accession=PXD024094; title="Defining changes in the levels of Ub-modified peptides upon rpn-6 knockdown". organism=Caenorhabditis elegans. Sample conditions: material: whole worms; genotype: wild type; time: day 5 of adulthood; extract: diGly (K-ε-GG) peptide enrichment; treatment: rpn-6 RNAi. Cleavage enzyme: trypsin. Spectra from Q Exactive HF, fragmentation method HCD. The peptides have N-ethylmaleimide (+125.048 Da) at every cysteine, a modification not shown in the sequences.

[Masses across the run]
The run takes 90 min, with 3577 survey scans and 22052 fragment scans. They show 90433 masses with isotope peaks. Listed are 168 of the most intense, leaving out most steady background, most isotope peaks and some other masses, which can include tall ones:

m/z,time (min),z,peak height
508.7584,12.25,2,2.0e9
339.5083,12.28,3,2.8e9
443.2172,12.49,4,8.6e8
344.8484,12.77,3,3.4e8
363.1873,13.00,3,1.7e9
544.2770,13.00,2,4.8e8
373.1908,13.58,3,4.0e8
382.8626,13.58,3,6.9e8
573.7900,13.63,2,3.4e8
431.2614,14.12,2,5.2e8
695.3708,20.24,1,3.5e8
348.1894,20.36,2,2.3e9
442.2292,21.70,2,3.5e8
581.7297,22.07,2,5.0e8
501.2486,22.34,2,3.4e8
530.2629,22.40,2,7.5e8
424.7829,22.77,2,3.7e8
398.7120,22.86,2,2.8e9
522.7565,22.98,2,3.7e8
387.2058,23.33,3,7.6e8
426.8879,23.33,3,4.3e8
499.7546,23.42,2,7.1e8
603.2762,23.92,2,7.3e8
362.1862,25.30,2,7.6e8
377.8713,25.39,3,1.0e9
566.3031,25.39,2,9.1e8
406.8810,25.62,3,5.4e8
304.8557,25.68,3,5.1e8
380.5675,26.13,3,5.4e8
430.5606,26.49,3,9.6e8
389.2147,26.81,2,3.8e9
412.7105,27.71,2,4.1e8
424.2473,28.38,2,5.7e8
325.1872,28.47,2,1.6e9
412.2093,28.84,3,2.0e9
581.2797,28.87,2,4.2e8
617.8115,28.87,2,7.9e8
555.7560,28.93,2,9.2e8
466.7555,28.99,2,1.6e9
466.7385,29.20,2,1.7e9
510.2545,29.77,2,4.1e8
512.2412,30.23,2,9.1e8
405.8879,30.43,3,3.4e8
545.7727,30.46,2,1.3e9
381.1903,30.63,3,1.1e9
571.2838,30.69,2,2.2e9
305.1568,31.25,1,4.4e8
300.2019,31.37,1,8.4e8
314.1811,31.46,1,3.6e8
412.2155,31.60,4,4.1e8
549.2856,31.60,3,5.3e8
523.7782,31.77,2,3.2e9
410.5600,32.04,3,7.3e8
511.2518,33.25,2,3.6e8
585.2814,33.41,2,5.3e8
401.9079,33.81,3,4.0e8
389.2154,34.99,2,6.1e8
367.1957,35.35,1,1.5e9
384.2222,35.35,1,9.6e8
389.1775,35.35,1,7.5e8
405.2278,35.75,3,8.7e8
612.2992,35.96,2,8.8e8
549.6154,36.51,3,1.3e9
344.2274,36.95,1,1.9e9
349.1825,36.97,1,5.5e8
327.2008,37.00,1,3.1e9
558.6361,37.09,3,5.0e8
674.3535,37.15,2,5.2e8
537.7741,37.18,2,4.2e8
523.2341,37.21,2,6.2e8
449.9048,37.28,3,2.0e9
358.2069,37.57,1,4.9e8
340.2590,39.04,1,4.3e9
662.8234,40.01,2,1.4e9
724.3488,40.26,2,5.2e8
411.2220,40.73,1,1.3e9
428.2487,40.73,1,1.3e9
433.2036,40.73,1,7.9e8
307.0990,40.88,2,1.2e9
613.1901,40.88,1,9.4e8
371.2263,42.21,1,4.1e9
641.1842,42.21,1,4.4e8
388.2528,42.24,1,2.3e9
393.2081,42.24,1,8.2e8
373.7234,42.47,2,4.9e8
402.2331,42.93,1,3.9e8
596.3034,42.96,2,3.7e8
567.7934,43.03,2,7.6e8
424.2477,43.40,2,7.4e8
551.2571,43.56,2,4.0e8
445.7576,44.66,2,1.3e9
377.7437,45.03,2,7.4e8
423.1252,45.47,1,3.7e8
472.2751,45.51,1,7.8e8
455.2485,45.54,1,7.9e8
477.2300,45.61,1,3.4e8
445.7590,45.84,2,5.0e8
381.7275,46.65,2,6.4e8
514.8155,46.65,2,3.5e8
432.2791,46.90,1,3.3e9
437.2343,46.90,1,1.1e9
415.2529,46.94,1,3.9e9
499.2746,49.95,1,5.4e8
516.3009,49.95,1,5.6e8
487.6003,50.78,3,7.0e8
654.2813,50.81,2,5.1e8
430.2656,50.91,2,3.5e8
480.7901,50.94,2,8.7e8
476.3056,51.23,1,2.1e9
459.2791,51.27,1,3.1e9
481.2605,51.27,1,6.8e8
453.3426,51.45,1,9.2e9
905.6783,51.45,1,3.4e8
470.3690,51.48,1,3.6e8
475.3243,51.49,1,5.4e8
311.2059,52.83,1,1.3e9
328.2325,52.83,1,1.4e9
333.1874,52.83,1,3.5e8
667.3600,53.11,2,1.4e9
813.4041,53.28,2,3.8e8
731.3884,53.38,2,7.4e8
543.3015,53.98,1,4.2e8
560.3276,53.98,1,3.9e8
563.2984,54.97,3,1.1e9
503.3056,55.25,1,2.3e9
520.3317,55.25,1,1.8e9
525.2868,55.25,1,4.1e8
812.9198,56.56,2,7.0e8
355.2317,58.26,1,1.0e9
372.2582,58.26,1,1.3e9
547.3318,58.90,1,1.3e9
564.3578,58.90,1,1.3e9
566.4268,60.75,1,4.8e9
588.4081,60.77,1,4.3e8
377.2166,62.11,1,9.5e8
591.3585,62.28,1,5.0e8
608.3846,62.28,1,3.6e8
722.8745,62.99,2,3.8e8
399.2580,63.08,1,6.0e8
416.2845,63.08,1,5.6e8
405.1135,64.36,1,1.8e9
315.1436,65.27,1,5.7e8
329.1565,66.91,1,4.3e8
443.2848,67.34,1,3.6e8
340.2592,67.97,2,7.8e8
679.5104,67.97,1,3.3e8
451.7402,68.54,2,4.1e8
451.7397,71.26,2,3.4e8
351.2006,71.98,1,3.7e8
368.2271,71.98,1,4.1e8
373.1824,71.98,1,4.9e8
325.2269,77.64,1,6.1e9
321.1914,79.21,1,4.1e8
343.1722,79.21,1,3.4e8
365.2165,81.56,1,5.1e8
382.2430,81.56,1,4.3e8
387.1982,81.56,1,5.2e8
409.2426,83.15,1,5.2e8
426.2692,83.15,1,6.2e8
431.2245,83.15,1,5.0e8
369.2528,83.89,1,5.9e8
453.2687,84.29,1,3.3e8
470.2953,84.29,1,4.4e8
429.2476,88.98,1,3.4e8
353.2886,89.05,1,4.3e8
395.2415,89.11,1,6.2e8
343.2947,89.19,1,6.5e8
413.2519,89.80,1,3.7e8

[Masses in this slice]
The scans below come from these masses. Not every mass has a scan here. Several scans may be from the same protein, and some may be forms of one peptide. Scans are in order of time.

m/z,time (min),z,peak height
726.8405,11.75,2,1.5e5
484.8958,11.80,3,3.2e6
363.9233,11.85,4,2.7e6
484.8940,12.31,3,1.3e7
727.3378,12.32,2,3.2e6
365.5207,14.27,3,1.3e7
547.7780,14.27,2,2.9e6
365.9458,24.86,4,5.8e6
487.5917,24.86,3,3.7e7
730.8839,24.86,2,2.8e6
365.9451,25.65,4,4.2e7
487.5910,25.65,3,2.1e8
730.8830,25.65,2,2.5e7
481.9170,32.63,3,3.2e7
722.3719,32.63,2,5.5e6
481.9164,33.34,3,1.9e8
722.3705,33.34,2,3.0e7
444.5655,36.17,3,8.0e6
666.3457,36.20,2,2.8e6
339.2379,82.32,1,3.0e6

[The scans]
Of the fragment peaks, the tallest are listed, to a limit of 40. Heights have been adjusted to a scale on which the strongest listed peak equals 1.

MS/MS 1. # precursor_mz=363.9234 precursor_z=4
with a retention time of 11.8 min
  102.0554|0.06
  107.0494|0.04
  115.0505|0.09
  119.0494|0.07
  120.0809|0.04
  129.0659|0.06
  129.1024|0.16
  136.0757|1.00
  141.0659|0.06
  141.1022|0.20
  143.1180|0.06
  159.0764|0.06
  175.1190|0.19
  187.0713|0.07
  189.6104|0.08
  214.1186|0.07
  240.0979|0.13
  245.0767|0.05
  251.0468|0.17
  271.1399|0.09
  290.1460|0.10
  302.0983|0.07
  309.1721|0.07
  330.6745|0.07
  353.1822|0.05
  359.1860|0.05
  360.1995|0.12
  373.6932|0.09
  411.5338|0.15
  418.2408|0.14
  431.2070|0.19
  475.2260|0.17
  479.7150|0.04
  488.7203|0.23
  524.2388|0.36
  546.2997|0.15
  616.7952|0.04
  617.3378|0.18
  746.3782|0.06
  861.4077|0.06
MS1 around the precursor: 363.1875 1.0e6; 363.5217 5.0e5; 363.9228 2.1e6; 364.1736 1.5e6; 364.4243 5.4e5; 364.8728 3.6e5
Hits:
* YK(gg)ADDEAQKDR (almost certain)
Peak labels: 136.0757 imm Y, 524.2388 y(9) 2+, 488.7203 y(8) 2+, 175.1190 y(1), 431.2070 y(7) 2+, 617.3378 y(5), 546.2997 y(4), 418.2408 y(3), 290.1460 y(2), 373.6932 y(6) 2+, 187.0713 int AD, 309.1721 y(5) 2+, 302.0983 int ADD, 102.0554 imm E, 746.3782 y(6), 861.4077 y(7), 159.0764 int AD-CO, 245.0767 int DE, 479.7150 y(8)-H2O 2+

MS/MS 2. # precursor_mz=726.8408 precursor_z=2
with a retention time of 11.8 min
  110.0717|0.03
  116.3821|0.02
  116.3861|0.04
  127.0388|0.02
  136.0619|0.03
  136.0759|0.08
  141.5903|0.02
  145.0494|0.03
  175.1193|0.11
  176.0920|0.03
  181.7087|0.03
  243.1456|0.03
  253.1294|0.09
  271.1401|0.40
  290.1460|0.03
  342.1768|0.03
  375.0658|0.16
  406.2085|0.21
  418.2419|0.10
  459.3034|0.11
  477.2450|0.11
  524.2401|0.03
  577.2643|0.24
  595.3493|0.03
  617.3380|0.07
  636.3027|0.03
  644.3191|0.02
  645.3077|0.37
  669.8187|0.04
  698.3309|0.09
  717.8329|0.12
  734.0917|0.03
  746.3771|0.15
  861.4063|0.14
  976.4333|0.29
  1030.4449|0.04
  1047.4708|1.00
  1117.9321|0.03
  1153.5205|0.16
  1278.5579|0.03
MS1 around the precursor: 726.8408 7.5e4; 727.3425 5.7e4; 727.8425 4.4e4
The same neutral mass as scan 1, in a different charge state and at about the same time. Recurring here: that scan's y(1), y(2), y(3), y(5), y(6), y(7) and y(9) 2+.
Hits:
* YK(gg)ADDEAQKDR (almost certain)
Peak labels: 1047.4708 y(9), 645.3077 y(10) 2+, 976.4333 y(8), 406.2085 b(2), 746.3771 y(6), 861.4063 y(7), 717.8329 parent-H2O 2+, 477.2450 b(3), 175.1193 y(1), 418.2419 y(3), 136.0759 imm Y, 617.3380 y(5), 1030.4449 y(9)-NH3, 290.1460 y(2), 1278.5579 b(10), 524.2401 y(9) 2+, 636.3027 y(10)-H2O 2+

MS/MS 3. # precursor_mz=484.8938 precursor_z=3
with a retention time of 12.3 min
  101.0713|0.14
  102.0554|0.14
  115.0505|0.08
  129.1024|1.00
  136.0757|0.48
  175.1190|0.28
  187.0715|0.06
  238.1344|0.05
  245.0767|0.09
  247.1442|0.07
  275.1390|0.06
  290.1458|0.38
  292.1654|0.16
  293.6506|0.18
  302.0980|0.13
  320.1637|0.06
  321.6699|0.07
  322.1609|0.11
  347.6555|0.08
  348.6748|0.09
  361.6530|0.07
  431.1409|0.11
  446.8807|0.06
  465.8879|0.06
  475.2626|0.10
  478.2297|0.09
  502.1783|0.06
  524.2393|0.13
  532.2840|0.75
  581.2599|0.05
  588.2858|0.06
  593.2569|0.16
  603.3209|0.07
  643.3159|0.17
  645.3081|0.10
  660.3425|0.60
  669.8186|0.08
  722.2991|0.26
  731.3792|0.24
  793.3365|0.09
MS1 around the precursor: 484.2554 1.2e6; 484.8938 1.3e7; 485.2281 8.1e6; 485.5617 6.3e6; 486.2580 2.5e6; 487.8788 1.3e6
The same neutral mass as scan 2, in a different charge state and at about the same time. A modification may sit on another residue here, which would move the fragments between the two sites. Shared peaks include that scan's y(1), y(2) and y(10) 2+.
Hits:
* YKADDEAQK(gg)DR (almost certain)
Peak labels: 532.2840 y(3), 660.3425 y(4), 136.0757 imm Y, 290.1458 y(2), 175.1190 y(1), 722.2991 b(6), 731.3792 y(5), 643.3159 y(4)-NH3, 593.2569 b(5), 292.1654 b(2), 102.0554 imm E, 101.0713 imm Q, 302.0980 int ADD, 431.1409 int ADDE, 322.1609 y(4)-NH3 2+, 645.3081 y(10) 2+, 793.3365 b(7), 245.0767 int DE, 478.2297 b(4), 321.6699 y(4)-H2O 2+, 361.6530 b(6) 2+, 187.0715 int AD, 275.1390 b(2)-NH3, 581.2599 y(9) 2+

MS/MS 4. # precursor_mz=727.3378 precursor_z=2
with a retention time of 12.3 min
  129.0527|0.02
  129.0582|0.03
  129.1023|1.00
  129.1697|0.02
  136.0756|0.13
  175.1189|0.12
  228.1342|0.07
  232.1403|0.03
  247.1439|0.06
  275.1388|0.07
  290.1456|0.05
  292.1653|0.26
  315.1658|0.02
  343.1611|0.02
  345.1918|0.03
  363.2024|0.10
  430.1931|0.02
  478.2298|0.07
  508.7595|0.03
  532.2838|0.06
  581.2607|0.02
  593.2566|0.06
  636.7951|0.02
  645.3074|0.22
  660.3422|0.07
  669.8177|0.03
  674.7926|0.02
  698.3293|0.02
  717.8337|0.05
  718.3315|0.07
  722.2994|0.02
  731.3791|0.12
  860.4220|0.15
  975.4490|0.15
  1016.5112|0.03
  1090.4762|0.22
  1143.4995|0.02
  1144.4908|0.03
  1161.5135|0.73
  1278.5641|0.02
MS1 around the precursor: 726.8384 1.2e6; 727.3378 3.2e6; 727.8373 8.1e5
Hits:
* YKADDEAQK(gg)DR as its M+1 isotope (almost certain)
Peak labels: 1161.5135 y(9), 292.1653 b(2), 645.3074 y(10) 2+, 1090.4762 y(8), 860.4220 y(6), 975.4490 y(7), 136.0756 imm Y, 731.3791 y(5), 175.1189 y(1), 363.2024 b(3), 718.3315 parent-NH3 2+, 275.1388 b(2)-NH3, 660.3422 y(4), 478.2298 b(4), 532.2838 y(3), 593.2566 b(5), 290.1456 y(2), 717.8337 parent-H2O 2+, 1144.4908 y(9)-NH3, 345.1918 b(3)-H2O, 1278.5641 b(10), 636.7951 y(10)-NH3 2+, 722.2994 b(6), 1143.4995 y(9)-H2O, 581.2607 y(9) 2+, 315.1658 int KAD, 430.1931 int KADD

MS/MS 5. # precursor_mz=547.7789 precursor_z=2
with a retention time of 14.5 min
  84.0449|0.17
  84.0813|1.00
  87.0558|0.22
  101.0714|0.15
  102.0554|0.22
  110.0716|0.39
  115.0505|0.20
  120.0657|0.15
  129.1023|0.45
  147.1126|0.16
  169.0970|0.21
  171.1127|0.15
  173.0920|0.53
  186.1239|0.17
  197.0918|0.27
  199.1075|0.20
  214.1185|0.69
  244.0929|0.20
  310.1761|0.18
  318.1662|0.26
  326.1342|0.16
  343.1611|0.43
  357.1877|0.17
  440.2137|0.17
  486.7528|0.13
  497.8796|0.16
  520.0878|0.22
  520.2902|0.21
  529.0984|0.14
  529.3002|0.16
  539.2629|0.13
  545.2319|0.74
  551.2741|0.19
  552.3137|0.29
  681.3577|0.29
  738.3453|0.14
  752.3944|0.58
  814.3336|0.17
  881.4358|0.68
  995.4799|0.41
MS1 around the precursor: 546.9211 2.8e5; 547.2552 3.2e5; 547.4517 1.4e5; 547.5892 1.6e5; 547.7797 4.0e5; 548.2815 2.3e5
Hits:
* VNEAEK(gg)YK (almost certain)
Peak labels: 84.0813 imm K-NH3, 214.1185 b(2), 881.4358 y(6), 752.3944 y(5), 129.1023 y(1)-H2O, 343.1611 b(3), 995.4799 y(7), 681.3577 y(4), 552.3137 y(3), 197.0918 b(2)-NH3, 87.0558 imm N, 102.0554 imm E, 310.1761 y(2), 84.0449 imm E-H2O, 186.1239 a(2), 147.1126 y(1), 326.1342 b(3)-NH3, 539.2629 parent-NH3 2+

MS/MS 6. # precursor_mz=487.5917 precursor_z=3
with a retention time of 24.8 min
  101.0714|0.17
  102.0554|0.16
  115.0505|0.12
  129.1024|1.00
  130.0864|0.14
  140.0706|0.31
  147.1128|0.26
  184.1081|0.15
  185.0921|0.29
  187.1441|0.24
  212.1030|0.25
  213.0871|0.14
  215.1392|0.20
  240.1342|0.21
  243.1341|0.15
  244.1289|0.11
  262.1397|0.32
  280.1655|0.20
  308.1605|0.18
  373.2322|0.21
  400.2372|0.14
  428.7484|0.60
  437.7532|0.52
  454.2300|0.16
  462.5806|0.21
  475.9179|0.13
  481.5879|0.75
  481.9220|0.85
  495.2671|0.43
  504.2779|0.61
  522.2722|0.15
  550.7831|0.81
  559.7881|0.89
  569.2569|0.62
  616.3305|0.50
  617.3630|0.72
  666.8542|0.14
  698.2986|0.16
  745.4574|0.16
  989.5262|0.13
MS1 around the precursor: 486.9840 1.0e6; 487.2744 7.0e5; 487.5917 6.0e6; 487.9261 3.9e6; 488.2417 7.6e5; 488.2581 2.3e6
Hits:
* QTIEDEKLK(gg)DK (almost certain)
Peak labels: 129.1024 y(1)-H2O, 559.7881 y(8) 2+, 481.9220 parent-H2O 3+ 13C, 550.7831 y(8)-H2O 2+, 481.5879 parent-H2O 3+, 617.3630 y(4), 569.2569 b(5)-H2O, 504.2779 y(3), 428.7484 y(6)-H2O 2+, 437.7532 y(6) 2+, 616.3305 y(9) 2+, 495.2671 y(7) 2+, 262.1397 y(2), 147.1128 y(1), 212.1030 b(2)-H2O, 187.1441 int TI-CO, 373.2322 y(5) 2+, 215.1392 int TI, 101.0714 a(1), 745.4574 y(5), 698.2986 b(6)-H2O, 454.2300 b(4)-H2O, 102.0554 imm E, 243.1341 int IE, 666.8542 y(10) 2+, 213.0871 b(2)-NH3, 130.0864 y(1)-NH3, 989.5262 y(7), 244.1289 y(2)-H2O

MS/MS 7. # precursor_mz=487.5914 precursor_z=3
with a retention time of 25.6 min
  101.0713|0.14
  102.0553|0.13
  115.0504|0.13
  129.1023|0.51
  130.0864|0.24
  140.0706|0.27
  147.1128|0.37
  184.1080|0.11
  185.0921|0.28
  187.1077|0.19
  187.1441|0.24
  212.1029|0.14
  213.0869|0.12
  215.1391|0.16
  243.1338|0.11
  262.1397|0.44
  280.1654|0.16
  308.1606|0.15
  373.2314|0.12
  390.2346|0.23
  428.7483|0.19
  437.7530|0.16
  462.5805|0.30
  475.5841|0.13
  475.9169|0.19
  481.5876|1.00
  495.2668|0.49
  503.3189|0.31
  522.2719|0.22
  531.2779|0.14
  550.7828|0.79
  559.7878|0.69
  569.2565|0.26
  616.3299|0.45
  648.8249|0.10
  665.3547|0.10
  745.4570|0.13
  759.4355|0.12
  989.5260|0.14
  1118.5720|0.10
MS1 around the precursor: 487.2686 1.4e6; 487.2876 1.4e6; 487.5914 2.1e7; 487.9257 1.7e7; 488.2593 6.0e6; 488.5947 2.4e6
The same precursor as scan 6. A modification may sit on another residue here, which would move the fragments between the two sites. Shared peaks include scan 6's y(2), y(5), y(5) 2+, y(6) 2+, y(7), y(7) 2+, y(8) 2+ and y(9) 2+.
Hits:
* QTIEDEK(gg)LKDK (almost certain)
Peak labels: 481.5876 parent-H2O 3+, 550.7828 y(8)-H2O 2+, 559.7878 y(8) 2+, 129.1023 y(1)-H2O, 495.2668 y(7) 2+, 616.3299 y(9) 2+, 262.1397 y(2), 147.1128 y(1), 503.3189 y(4), 569.2565 b(5)-H2O, 130.0864 y(1)-NH3, 187.1441 int TI-CO, 390.2346 y(3), 187.1077 y(3)-NH3 2+, 428.7483 y(6)-H2O 2+, 215.1391 int TI, 437.7530 y(6) 2+, 212.1029 b(2)-H2O, 101.0713 a(1), 989.5260 y(7), 745.4570 y(5), 102.0553 imm E, 213.0869 b(2)-NH3, 373.2314 y(5) 2+, 243.1338 int IE, 648.8249 b(10)-H2O 2+, 1118.5720 y(8)

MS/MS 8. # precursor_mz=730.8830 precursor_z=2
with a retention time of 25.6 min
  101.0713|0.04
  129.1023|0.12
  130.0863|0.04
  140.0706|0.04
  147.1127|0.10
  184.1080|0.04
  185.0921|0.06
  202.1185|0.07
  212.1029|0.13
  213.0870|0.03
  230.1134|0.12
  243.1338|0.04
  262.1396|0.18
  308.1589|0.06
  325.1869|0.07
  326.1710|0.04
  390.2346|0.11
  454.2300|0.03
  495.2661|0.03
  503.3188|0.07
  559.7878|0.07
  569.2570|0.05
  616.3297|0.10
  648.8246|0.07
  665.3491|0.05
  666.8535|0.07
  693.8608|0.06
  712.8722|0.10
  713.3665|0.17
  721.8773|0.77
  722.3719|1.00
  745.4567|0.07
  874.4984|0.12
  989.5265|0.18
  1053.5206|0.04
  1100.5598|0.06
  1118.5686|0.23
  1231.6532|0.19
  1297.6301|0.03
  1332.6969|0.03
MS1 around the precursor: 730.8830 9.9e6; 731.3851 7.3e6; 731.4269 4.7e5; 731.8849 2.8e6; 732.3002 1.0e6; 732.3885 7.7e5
The same neutral mass as scan 7, at another charge and at about the same time. Shared peaks include that scan's y(3), y(4), y(5), y(7), y(7) 2+, y(8), y(8) 2+ and y(9) 2+.
Hits:
* QTIEDEK(gg)LKDK (almost certain)
Peak labels: 722.3719 parent-NH3 2+, 721.8773 parent-H2O 2+, 1118.5686 y(8), 1231.6532 y(9), 989.5265 y(7), 262.1396 y(2), 212.1029 b(2)-H2O, 230.1134 b(2), 129.1023 y(1)-H2O, 874.4984 y(6), 390.2346 y(3), 616.3297 y(9) 2+, 147.1127 y(1), 745.4567 y(5), 503.3188 y(4), 648.8246 b(10)-H2O 2+, 202.1185 a(2), 325.1869 b(3)-H2O, 666.8535 y(10) 2+, 559.7878 y(8) 2+, 1100.5598 y(8)-H2O, 569.2570 b(5)-H2O, 1053.5206 b(8)-H2O, 326.1710 b(3)-NH3, 130.0863 y(1)-NH3, 243.1338 int IE, 101.0713 a(1), 213.0870 b(2)-NH3, 495.2661 y(7) 2+, 1332.6969 y(10), 1297.6301 b(10)-NH3, 454.2300 b(4)-H2O

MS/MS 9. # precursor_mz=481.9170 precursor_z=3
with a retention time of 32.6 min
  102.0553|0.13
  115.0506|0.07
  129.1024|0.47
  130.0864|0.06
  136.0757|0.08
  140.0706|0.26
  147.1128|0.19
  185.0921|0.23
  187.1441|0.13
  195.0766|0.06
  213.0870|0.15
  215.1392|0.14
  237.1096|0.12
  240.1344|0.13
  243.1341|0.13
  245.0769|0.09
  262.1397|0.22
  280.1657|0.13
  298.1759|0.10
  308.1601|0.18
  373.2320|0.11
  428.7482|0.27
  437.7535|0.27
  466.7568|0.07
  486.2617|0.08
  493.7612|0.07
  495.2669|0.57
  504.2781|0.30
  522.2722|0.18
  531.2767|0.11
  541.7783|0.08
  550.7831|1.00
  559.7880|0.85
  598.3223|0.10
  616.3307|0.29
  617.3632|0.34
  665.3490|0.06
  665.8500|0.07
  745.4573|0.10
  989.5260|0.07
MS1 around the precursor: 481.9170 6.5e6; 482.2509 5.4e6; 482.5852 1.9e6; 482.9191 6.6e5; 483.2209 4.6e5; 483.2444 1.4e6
Compared with scan 8, this peptide measures about 17.02 Da lighter. Recurring here: that scan's y(1), y(2), y(5), y(7), y(7) 2+, y(8) 2+ and y(9) 2+. Shifted by that mass: that scan's b(2) to 213.0870.
Hits:
* (pyro)-QTIEDEKLK(gg)DK (almost certain)
Peak labels: 550.7831 y(8)-H2O 2+, 559.7880 y(8) 2+, 495.2669 y(7) 2+, 129.1024 y(1)-H2O, 617.3632 y(4), 504.2781 y(3), 616.3307 y(9) 2+, 437.7535 y(6) 2+, 428.7482 y(6)-H2O 2+, 185.0921 a(2), 262.1397 y(2), 147.1128 y(1), 308.1601 b(3)-H2O, 213.0870 b(2), 215.1392 int TI, 102.0553 imm E, 187.1441 int TI-CO, 243.1341 int IE, 373.2320 y(5) 2+, 298.1759 a(3), 745.4573 y(5), 245.0769 int ED, 989.5260 y(7), 195.0766 b(2)-H2O, 130.0864 y(1)-NH3

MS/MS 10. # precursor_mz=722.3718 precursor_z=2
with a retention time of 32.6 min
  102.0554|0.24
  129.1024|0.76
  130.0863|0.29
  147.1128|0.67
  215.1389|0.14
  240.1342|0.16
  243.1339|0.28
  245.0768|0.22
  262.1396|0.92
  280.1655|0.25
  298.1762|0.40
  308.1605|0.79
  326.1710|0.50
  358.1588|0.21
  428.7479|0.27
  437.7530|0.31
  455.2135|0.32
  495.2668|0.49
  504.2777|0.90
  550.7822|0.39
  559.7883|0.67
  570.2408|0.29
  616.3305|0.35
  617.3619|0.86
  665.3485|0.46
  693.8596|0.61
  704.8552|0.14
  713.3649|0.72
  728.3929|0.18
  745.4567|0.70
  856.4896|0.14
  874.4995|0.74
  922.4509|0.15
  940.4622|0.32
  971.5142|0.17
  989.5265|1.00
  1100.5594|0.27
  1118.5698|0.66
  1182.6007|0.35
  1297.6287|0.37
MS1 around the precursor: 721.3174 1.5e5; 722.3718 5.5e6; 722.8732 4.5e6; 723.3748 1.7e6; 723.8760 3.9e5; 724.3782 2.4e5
The same neutral mass as scan 9, at another charge and at about the same time. Shared peaks include that scan's y(3), y(4), y(5), y(6) 2+, y(7), y(7) 2+, y(8) 2+ and y(9) 2+.
Hits:
* (pyro)-QTIEDEKLK(gg)DK (almost certain)
Peak labels: 989.5265 y(7), 262.1396 y(2), 504.2777 y(3), 617.3619 y(4), 308.1605 b(3)-H2O, 129.1024 y(1)-H2O, 874.4995 y(6), 713.3649 parent-H2O 2+, 745.4567 y(5), 559.7883 y(8) 2+, 147.1128 y(1), 1118.5698 y(8), 326.1710 b(3), 495.2668 y(7) 2+, 298.1762 a(3), 550.7822 y(8)-H2O 2+, 1297.6287 b(10), 616.3305 y(9) 2+, 1182.6007 b(9), 455.2135 b(4), 940.4622 b(8), 437.7530 y(6) 2+, 130.0863 y(1)-NH3, 570.2408 b(5), 243.1339 int IE, 1100.5594 y(8)-H2O, 428.7479 y(6)-H2O 2+, 102.0554 imm E, 245.0768 int ED, 358.1588 int IED, 971.5142 y(7)-H2O, 922.4509 b(8)-H2O, 215.1389 int TI, 856.4896 y(6)-H2O

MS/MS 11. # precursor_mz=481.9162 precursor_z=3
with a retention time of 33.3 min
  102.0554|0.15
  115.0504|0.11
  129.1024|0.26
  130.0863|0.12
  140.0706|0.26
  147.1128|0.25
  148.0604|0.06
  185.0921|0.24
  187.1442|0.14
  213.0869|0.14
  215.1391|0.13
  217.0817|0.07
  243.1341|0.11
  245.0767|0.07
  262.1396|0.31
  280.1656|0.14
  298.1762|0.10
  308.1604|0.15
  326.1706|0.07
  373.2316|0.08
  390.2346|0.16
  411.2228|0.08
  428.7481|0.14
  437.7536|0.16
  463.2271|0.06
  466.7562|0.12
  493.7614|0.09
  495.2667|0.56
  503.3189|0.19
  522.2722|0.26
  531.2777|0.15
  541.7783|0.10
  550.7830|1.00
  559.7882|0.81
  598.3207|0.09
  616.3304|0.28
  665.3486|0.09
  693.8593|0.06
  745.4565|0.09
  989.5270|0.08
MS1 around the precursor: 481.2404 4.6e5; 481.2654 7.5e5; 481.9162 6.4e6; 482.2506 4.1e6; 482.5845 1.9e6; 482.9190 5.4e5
Same neutral mass as scan 10, in a different charge state. A modification may sit on another residue here, which would move the fragments between the two sites. Recurring here: that scan's y(1), y(2), y(5), y(6) 2+, y(7), y(7) 2+, y(8) 2+ and y(9) 2+.
Hits:
* (pyro)-QTIEDEK(gg)LKDK (almost certain)
Peak labels: 550.7830 y(8)-H2O 2+, 559.7882 y(8) 2+, 495.2667 y(7) 2+, 262.1396 y(2), 616.3304 y(9) 2+, 129.1024 y(1)-H2O, 147.1128 y(1), 185.0921 a(2), 503.3189 y(4), 390.2346 y(3), 437.7536 y(6) 2+, 308.1604 b(3)-H2O, 102.0554 imm E, 187.1442 int TI-CO, 428.7481 y(6)-H2O 2+, 213.0869 b(2), 215.1391 int TI, 130.0863 y(1)-NH3, 243.1341 int IE, 298.1762 a(3), 745.4565 y(5), 411.2228 y(9) 3+, 373.2316 y(5) 2+, 989.5270 y(7), 217.0817 int ED-CO, 326.1706 b(3), 245.0767 int ED

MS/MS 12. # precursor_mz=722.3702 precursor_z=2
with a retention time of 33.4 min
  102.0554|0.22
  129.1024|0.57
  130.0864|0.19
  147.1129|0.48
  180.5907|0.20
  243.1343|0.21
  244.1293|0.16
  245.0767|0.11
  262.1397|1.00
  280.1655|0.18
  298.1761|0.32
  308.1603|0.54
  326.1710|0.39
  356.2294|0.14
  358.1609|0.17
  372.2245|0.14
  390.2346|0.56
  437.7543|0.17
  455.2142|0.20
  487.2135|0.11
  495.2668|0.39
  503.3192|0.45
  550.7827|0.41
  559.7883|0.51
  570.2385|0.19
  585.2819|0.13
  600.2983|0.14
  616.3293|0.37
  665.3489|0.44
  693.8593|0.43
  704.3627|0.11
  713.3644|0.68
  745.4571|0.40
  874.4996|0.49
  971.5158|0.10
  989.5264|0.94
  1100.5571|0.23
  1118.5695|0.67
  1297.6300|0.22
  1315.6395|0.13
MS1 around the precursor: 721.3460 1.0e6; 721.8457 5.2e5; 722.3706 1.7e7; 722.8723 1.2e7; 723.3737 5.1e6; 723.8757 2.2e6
Same neutral mass as scan 11, at another charge and at about the same time. Recurring here: scan 11's y(3), y(4), y(5), y(6) 2+, y(7), y(7) 2+, y(8) 2+ and y(9) 2+.
Hits:
* (pyro)-QTIEDEK(gg)LKDK (almost certain)
Peak labels: 262.1397 y(2), 989.5264 y(7), 713.3644 parent-H2O 2+, 1118.5695 y(8), 129.1024 y(1)-H2O, 390.2346 y(3), 308.1603 b(3)-H2O, 559.7883 y(8) 2+, 874.4996 y(6), 147.1129 y(1), 503.3192 y(4), 550.7827 y(8)-H2O 2+, 745.4571 y(5), 326.1710 b(3), 495.2668 y(7) 2+, 616.3293 y(9) 2+, 298.1761 a(3), 1100.5571 y(8)-H2O, 102.0554 imm E, 1297.6300 b(10), 243.1343 int IE, 455.2142 b(4), 130.0864 y(1)-NH3, 570.2385 b(5), 437.7543 y(6) 2+, 358.1609 int IED, 244.1293 y(2)-H2O, 600.2983 int DEK(gg)L, 372.2245 y(3)-H2O, 356.2294 int K(gg)L, 245.0767 int ED, 487.2135 int DEK(gg), 971.5158 y(7)-H2O

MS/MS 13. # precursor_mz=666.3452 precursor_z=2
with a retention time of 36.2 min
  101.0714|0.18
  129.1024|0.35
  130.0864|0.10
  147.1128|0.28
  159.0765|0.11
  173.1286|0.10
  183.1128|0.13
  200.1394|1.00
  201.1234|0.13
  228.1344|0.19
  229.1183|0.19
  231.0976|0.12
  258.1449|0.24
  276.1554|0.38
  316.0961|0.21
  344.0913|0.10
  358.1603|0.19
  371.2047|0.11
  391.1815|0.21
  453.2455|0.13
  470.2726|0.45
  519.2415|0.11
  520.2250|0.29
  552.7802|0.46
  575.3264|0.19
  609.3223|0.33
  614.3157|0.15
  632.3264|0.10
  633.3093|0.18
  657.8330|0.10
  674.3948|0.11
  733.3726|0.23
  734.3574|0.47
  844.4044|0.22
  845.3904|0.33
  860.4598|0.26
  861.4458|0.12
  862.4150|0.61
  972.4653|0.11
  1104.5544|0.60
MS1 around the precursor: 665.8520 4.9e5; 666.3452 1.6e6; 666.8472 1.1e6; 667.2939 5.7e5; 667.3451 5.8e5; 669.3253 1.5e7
Hits:
* NLK(gg)QTIEDEK (almost certain)
Peak labels: 200.1394 a(2), 862.4150 y(7), 1104.5544 y(8), 734.3574 y(6), 552.7802 y(8) 2+, 470.2726 b(3), 276.1554 y(2), 129.1024 y(1)-H2O, 845.3904 y(7)-NH3, 609.3223 y(9) 2+, 520.2250 y(4), 147.1128 y(1), 258.1449 y(2)-H2O, 844.4044 y(7)-H2O, 391.1815 y(3), 228.1344 b(2), 358.1603 int IED, 101.0714 imm Q, 633.3093 y(5), 453.2455 b(3)-NH3, 371.2047 int K(gg)Q, 657.8330 parent-NH3 2+, 130.0864 y(1)-NH3

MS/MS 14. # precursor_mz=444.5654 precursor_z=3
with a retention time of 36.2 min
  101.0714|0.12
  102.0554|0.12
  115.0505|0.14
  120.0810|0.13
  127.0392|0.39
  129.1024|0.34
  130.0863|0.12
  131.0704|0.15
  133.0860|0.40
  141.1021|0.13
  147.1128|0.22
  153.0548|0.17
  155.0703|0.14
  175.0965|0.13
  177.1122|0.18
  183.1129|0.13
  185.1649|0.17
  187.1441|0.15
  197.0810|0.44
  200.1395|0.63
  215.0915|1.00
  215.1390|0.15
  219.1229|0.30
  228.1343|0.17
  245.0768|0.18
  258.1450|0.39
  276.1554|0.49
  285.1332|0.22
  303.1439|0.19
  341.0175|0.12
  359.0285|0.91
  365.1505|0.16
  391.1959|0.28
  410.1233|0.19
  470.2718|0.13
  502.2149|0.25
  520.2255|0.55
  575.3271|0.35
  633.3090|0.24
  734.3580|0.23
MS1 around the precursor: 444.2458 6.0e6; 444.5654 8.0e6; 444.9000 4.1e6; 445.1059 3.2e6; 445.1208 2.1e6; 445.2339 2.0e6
The same neutral mass as scan 13, in a different charge state and at about the same time. Shared peaks include that scan's b(2), b(3), y(1), y(2), y(4), y(5) and y(6).
Hits:
* NLK(gg)QTIEDEK (almost certain)
Peak labels: 200.1395 a(2), 520.2255 y(4), 276.1554 y(2), 258.1450 y(2)-H2O, 129.1024 y(1)-H2O, 502.2149 y(4)-H2O, 633.3090 y(5), 734.3580 y(6), 147.1128 y(1), 228.1343 b(2), 470.2718 b(3), 130.0863 y(1)-NH3, 102.0554 imm E, 101.0714 imm Q

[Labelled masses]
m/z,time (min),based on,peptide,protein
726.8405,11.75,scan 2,YK(gg)ADDEAQKDR,hsp-1
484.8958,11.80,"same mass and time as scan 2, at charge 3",YK(gg)ADDEAQKDR,hsp-1
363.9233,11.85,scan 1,YK(gg)ADDEAQKDR,hsp-1
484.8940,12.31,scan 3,YKADDEAQK(gg)DR,hsp-1
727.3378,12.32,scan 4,YKADDEAQK(gg)DR as its M+1 isotope,hsp-1
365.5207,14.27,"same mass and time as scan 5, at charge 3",VNEAEK(gg)YK,hsp-1
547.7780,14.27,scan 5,VNEAEK(gg)YK,hsp-1
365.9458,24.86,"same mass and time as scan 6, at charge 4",QTIEDEKLK(gg)DK,hsp-1
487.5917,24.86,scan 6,QTIEDEKLK(gg)DK,hsp-1
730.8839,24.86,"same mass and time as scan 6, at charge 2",QTIEDEKLK(gg)DK,hsp-1
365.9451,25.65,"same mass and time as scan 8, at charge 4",QTIEDEK(gg)LKDK,hsp-1
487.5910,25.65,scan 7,QTIEDEK(gg)LKDK,hsp-1
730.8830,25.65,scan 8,QTIEDEK(gg)LKDK,hsp-1
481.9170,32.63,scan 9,(pyro)-QTIEDEKLK(gg)DK,hsp-1
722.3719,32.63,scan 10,(pyro)-QTIEDEKLK(gg)DK,hsp-1
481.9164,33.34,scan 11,(pyro)-QTIEDEK(gg)LKDK,hsp-1
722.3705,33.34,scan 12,(pyro)-QTIEDEK(gg)LKDK,hsp-1
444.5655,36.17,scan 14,NLK(gg)QTIEDEK,hsp-1
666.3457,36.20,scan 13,NLK(gg)QTIEDEK,hsp-1
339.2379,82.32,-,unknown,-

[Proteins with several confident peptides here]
- Scans 1, 2, 3, 4, 5, 6, 7, 8, 9, 10, 11, 12, 13 and 14: 4 peptides of Heat shock protein hsp-1 (hsp-1, P09446). These scans cover residues 520-536 and 549-562 of its 640 residues.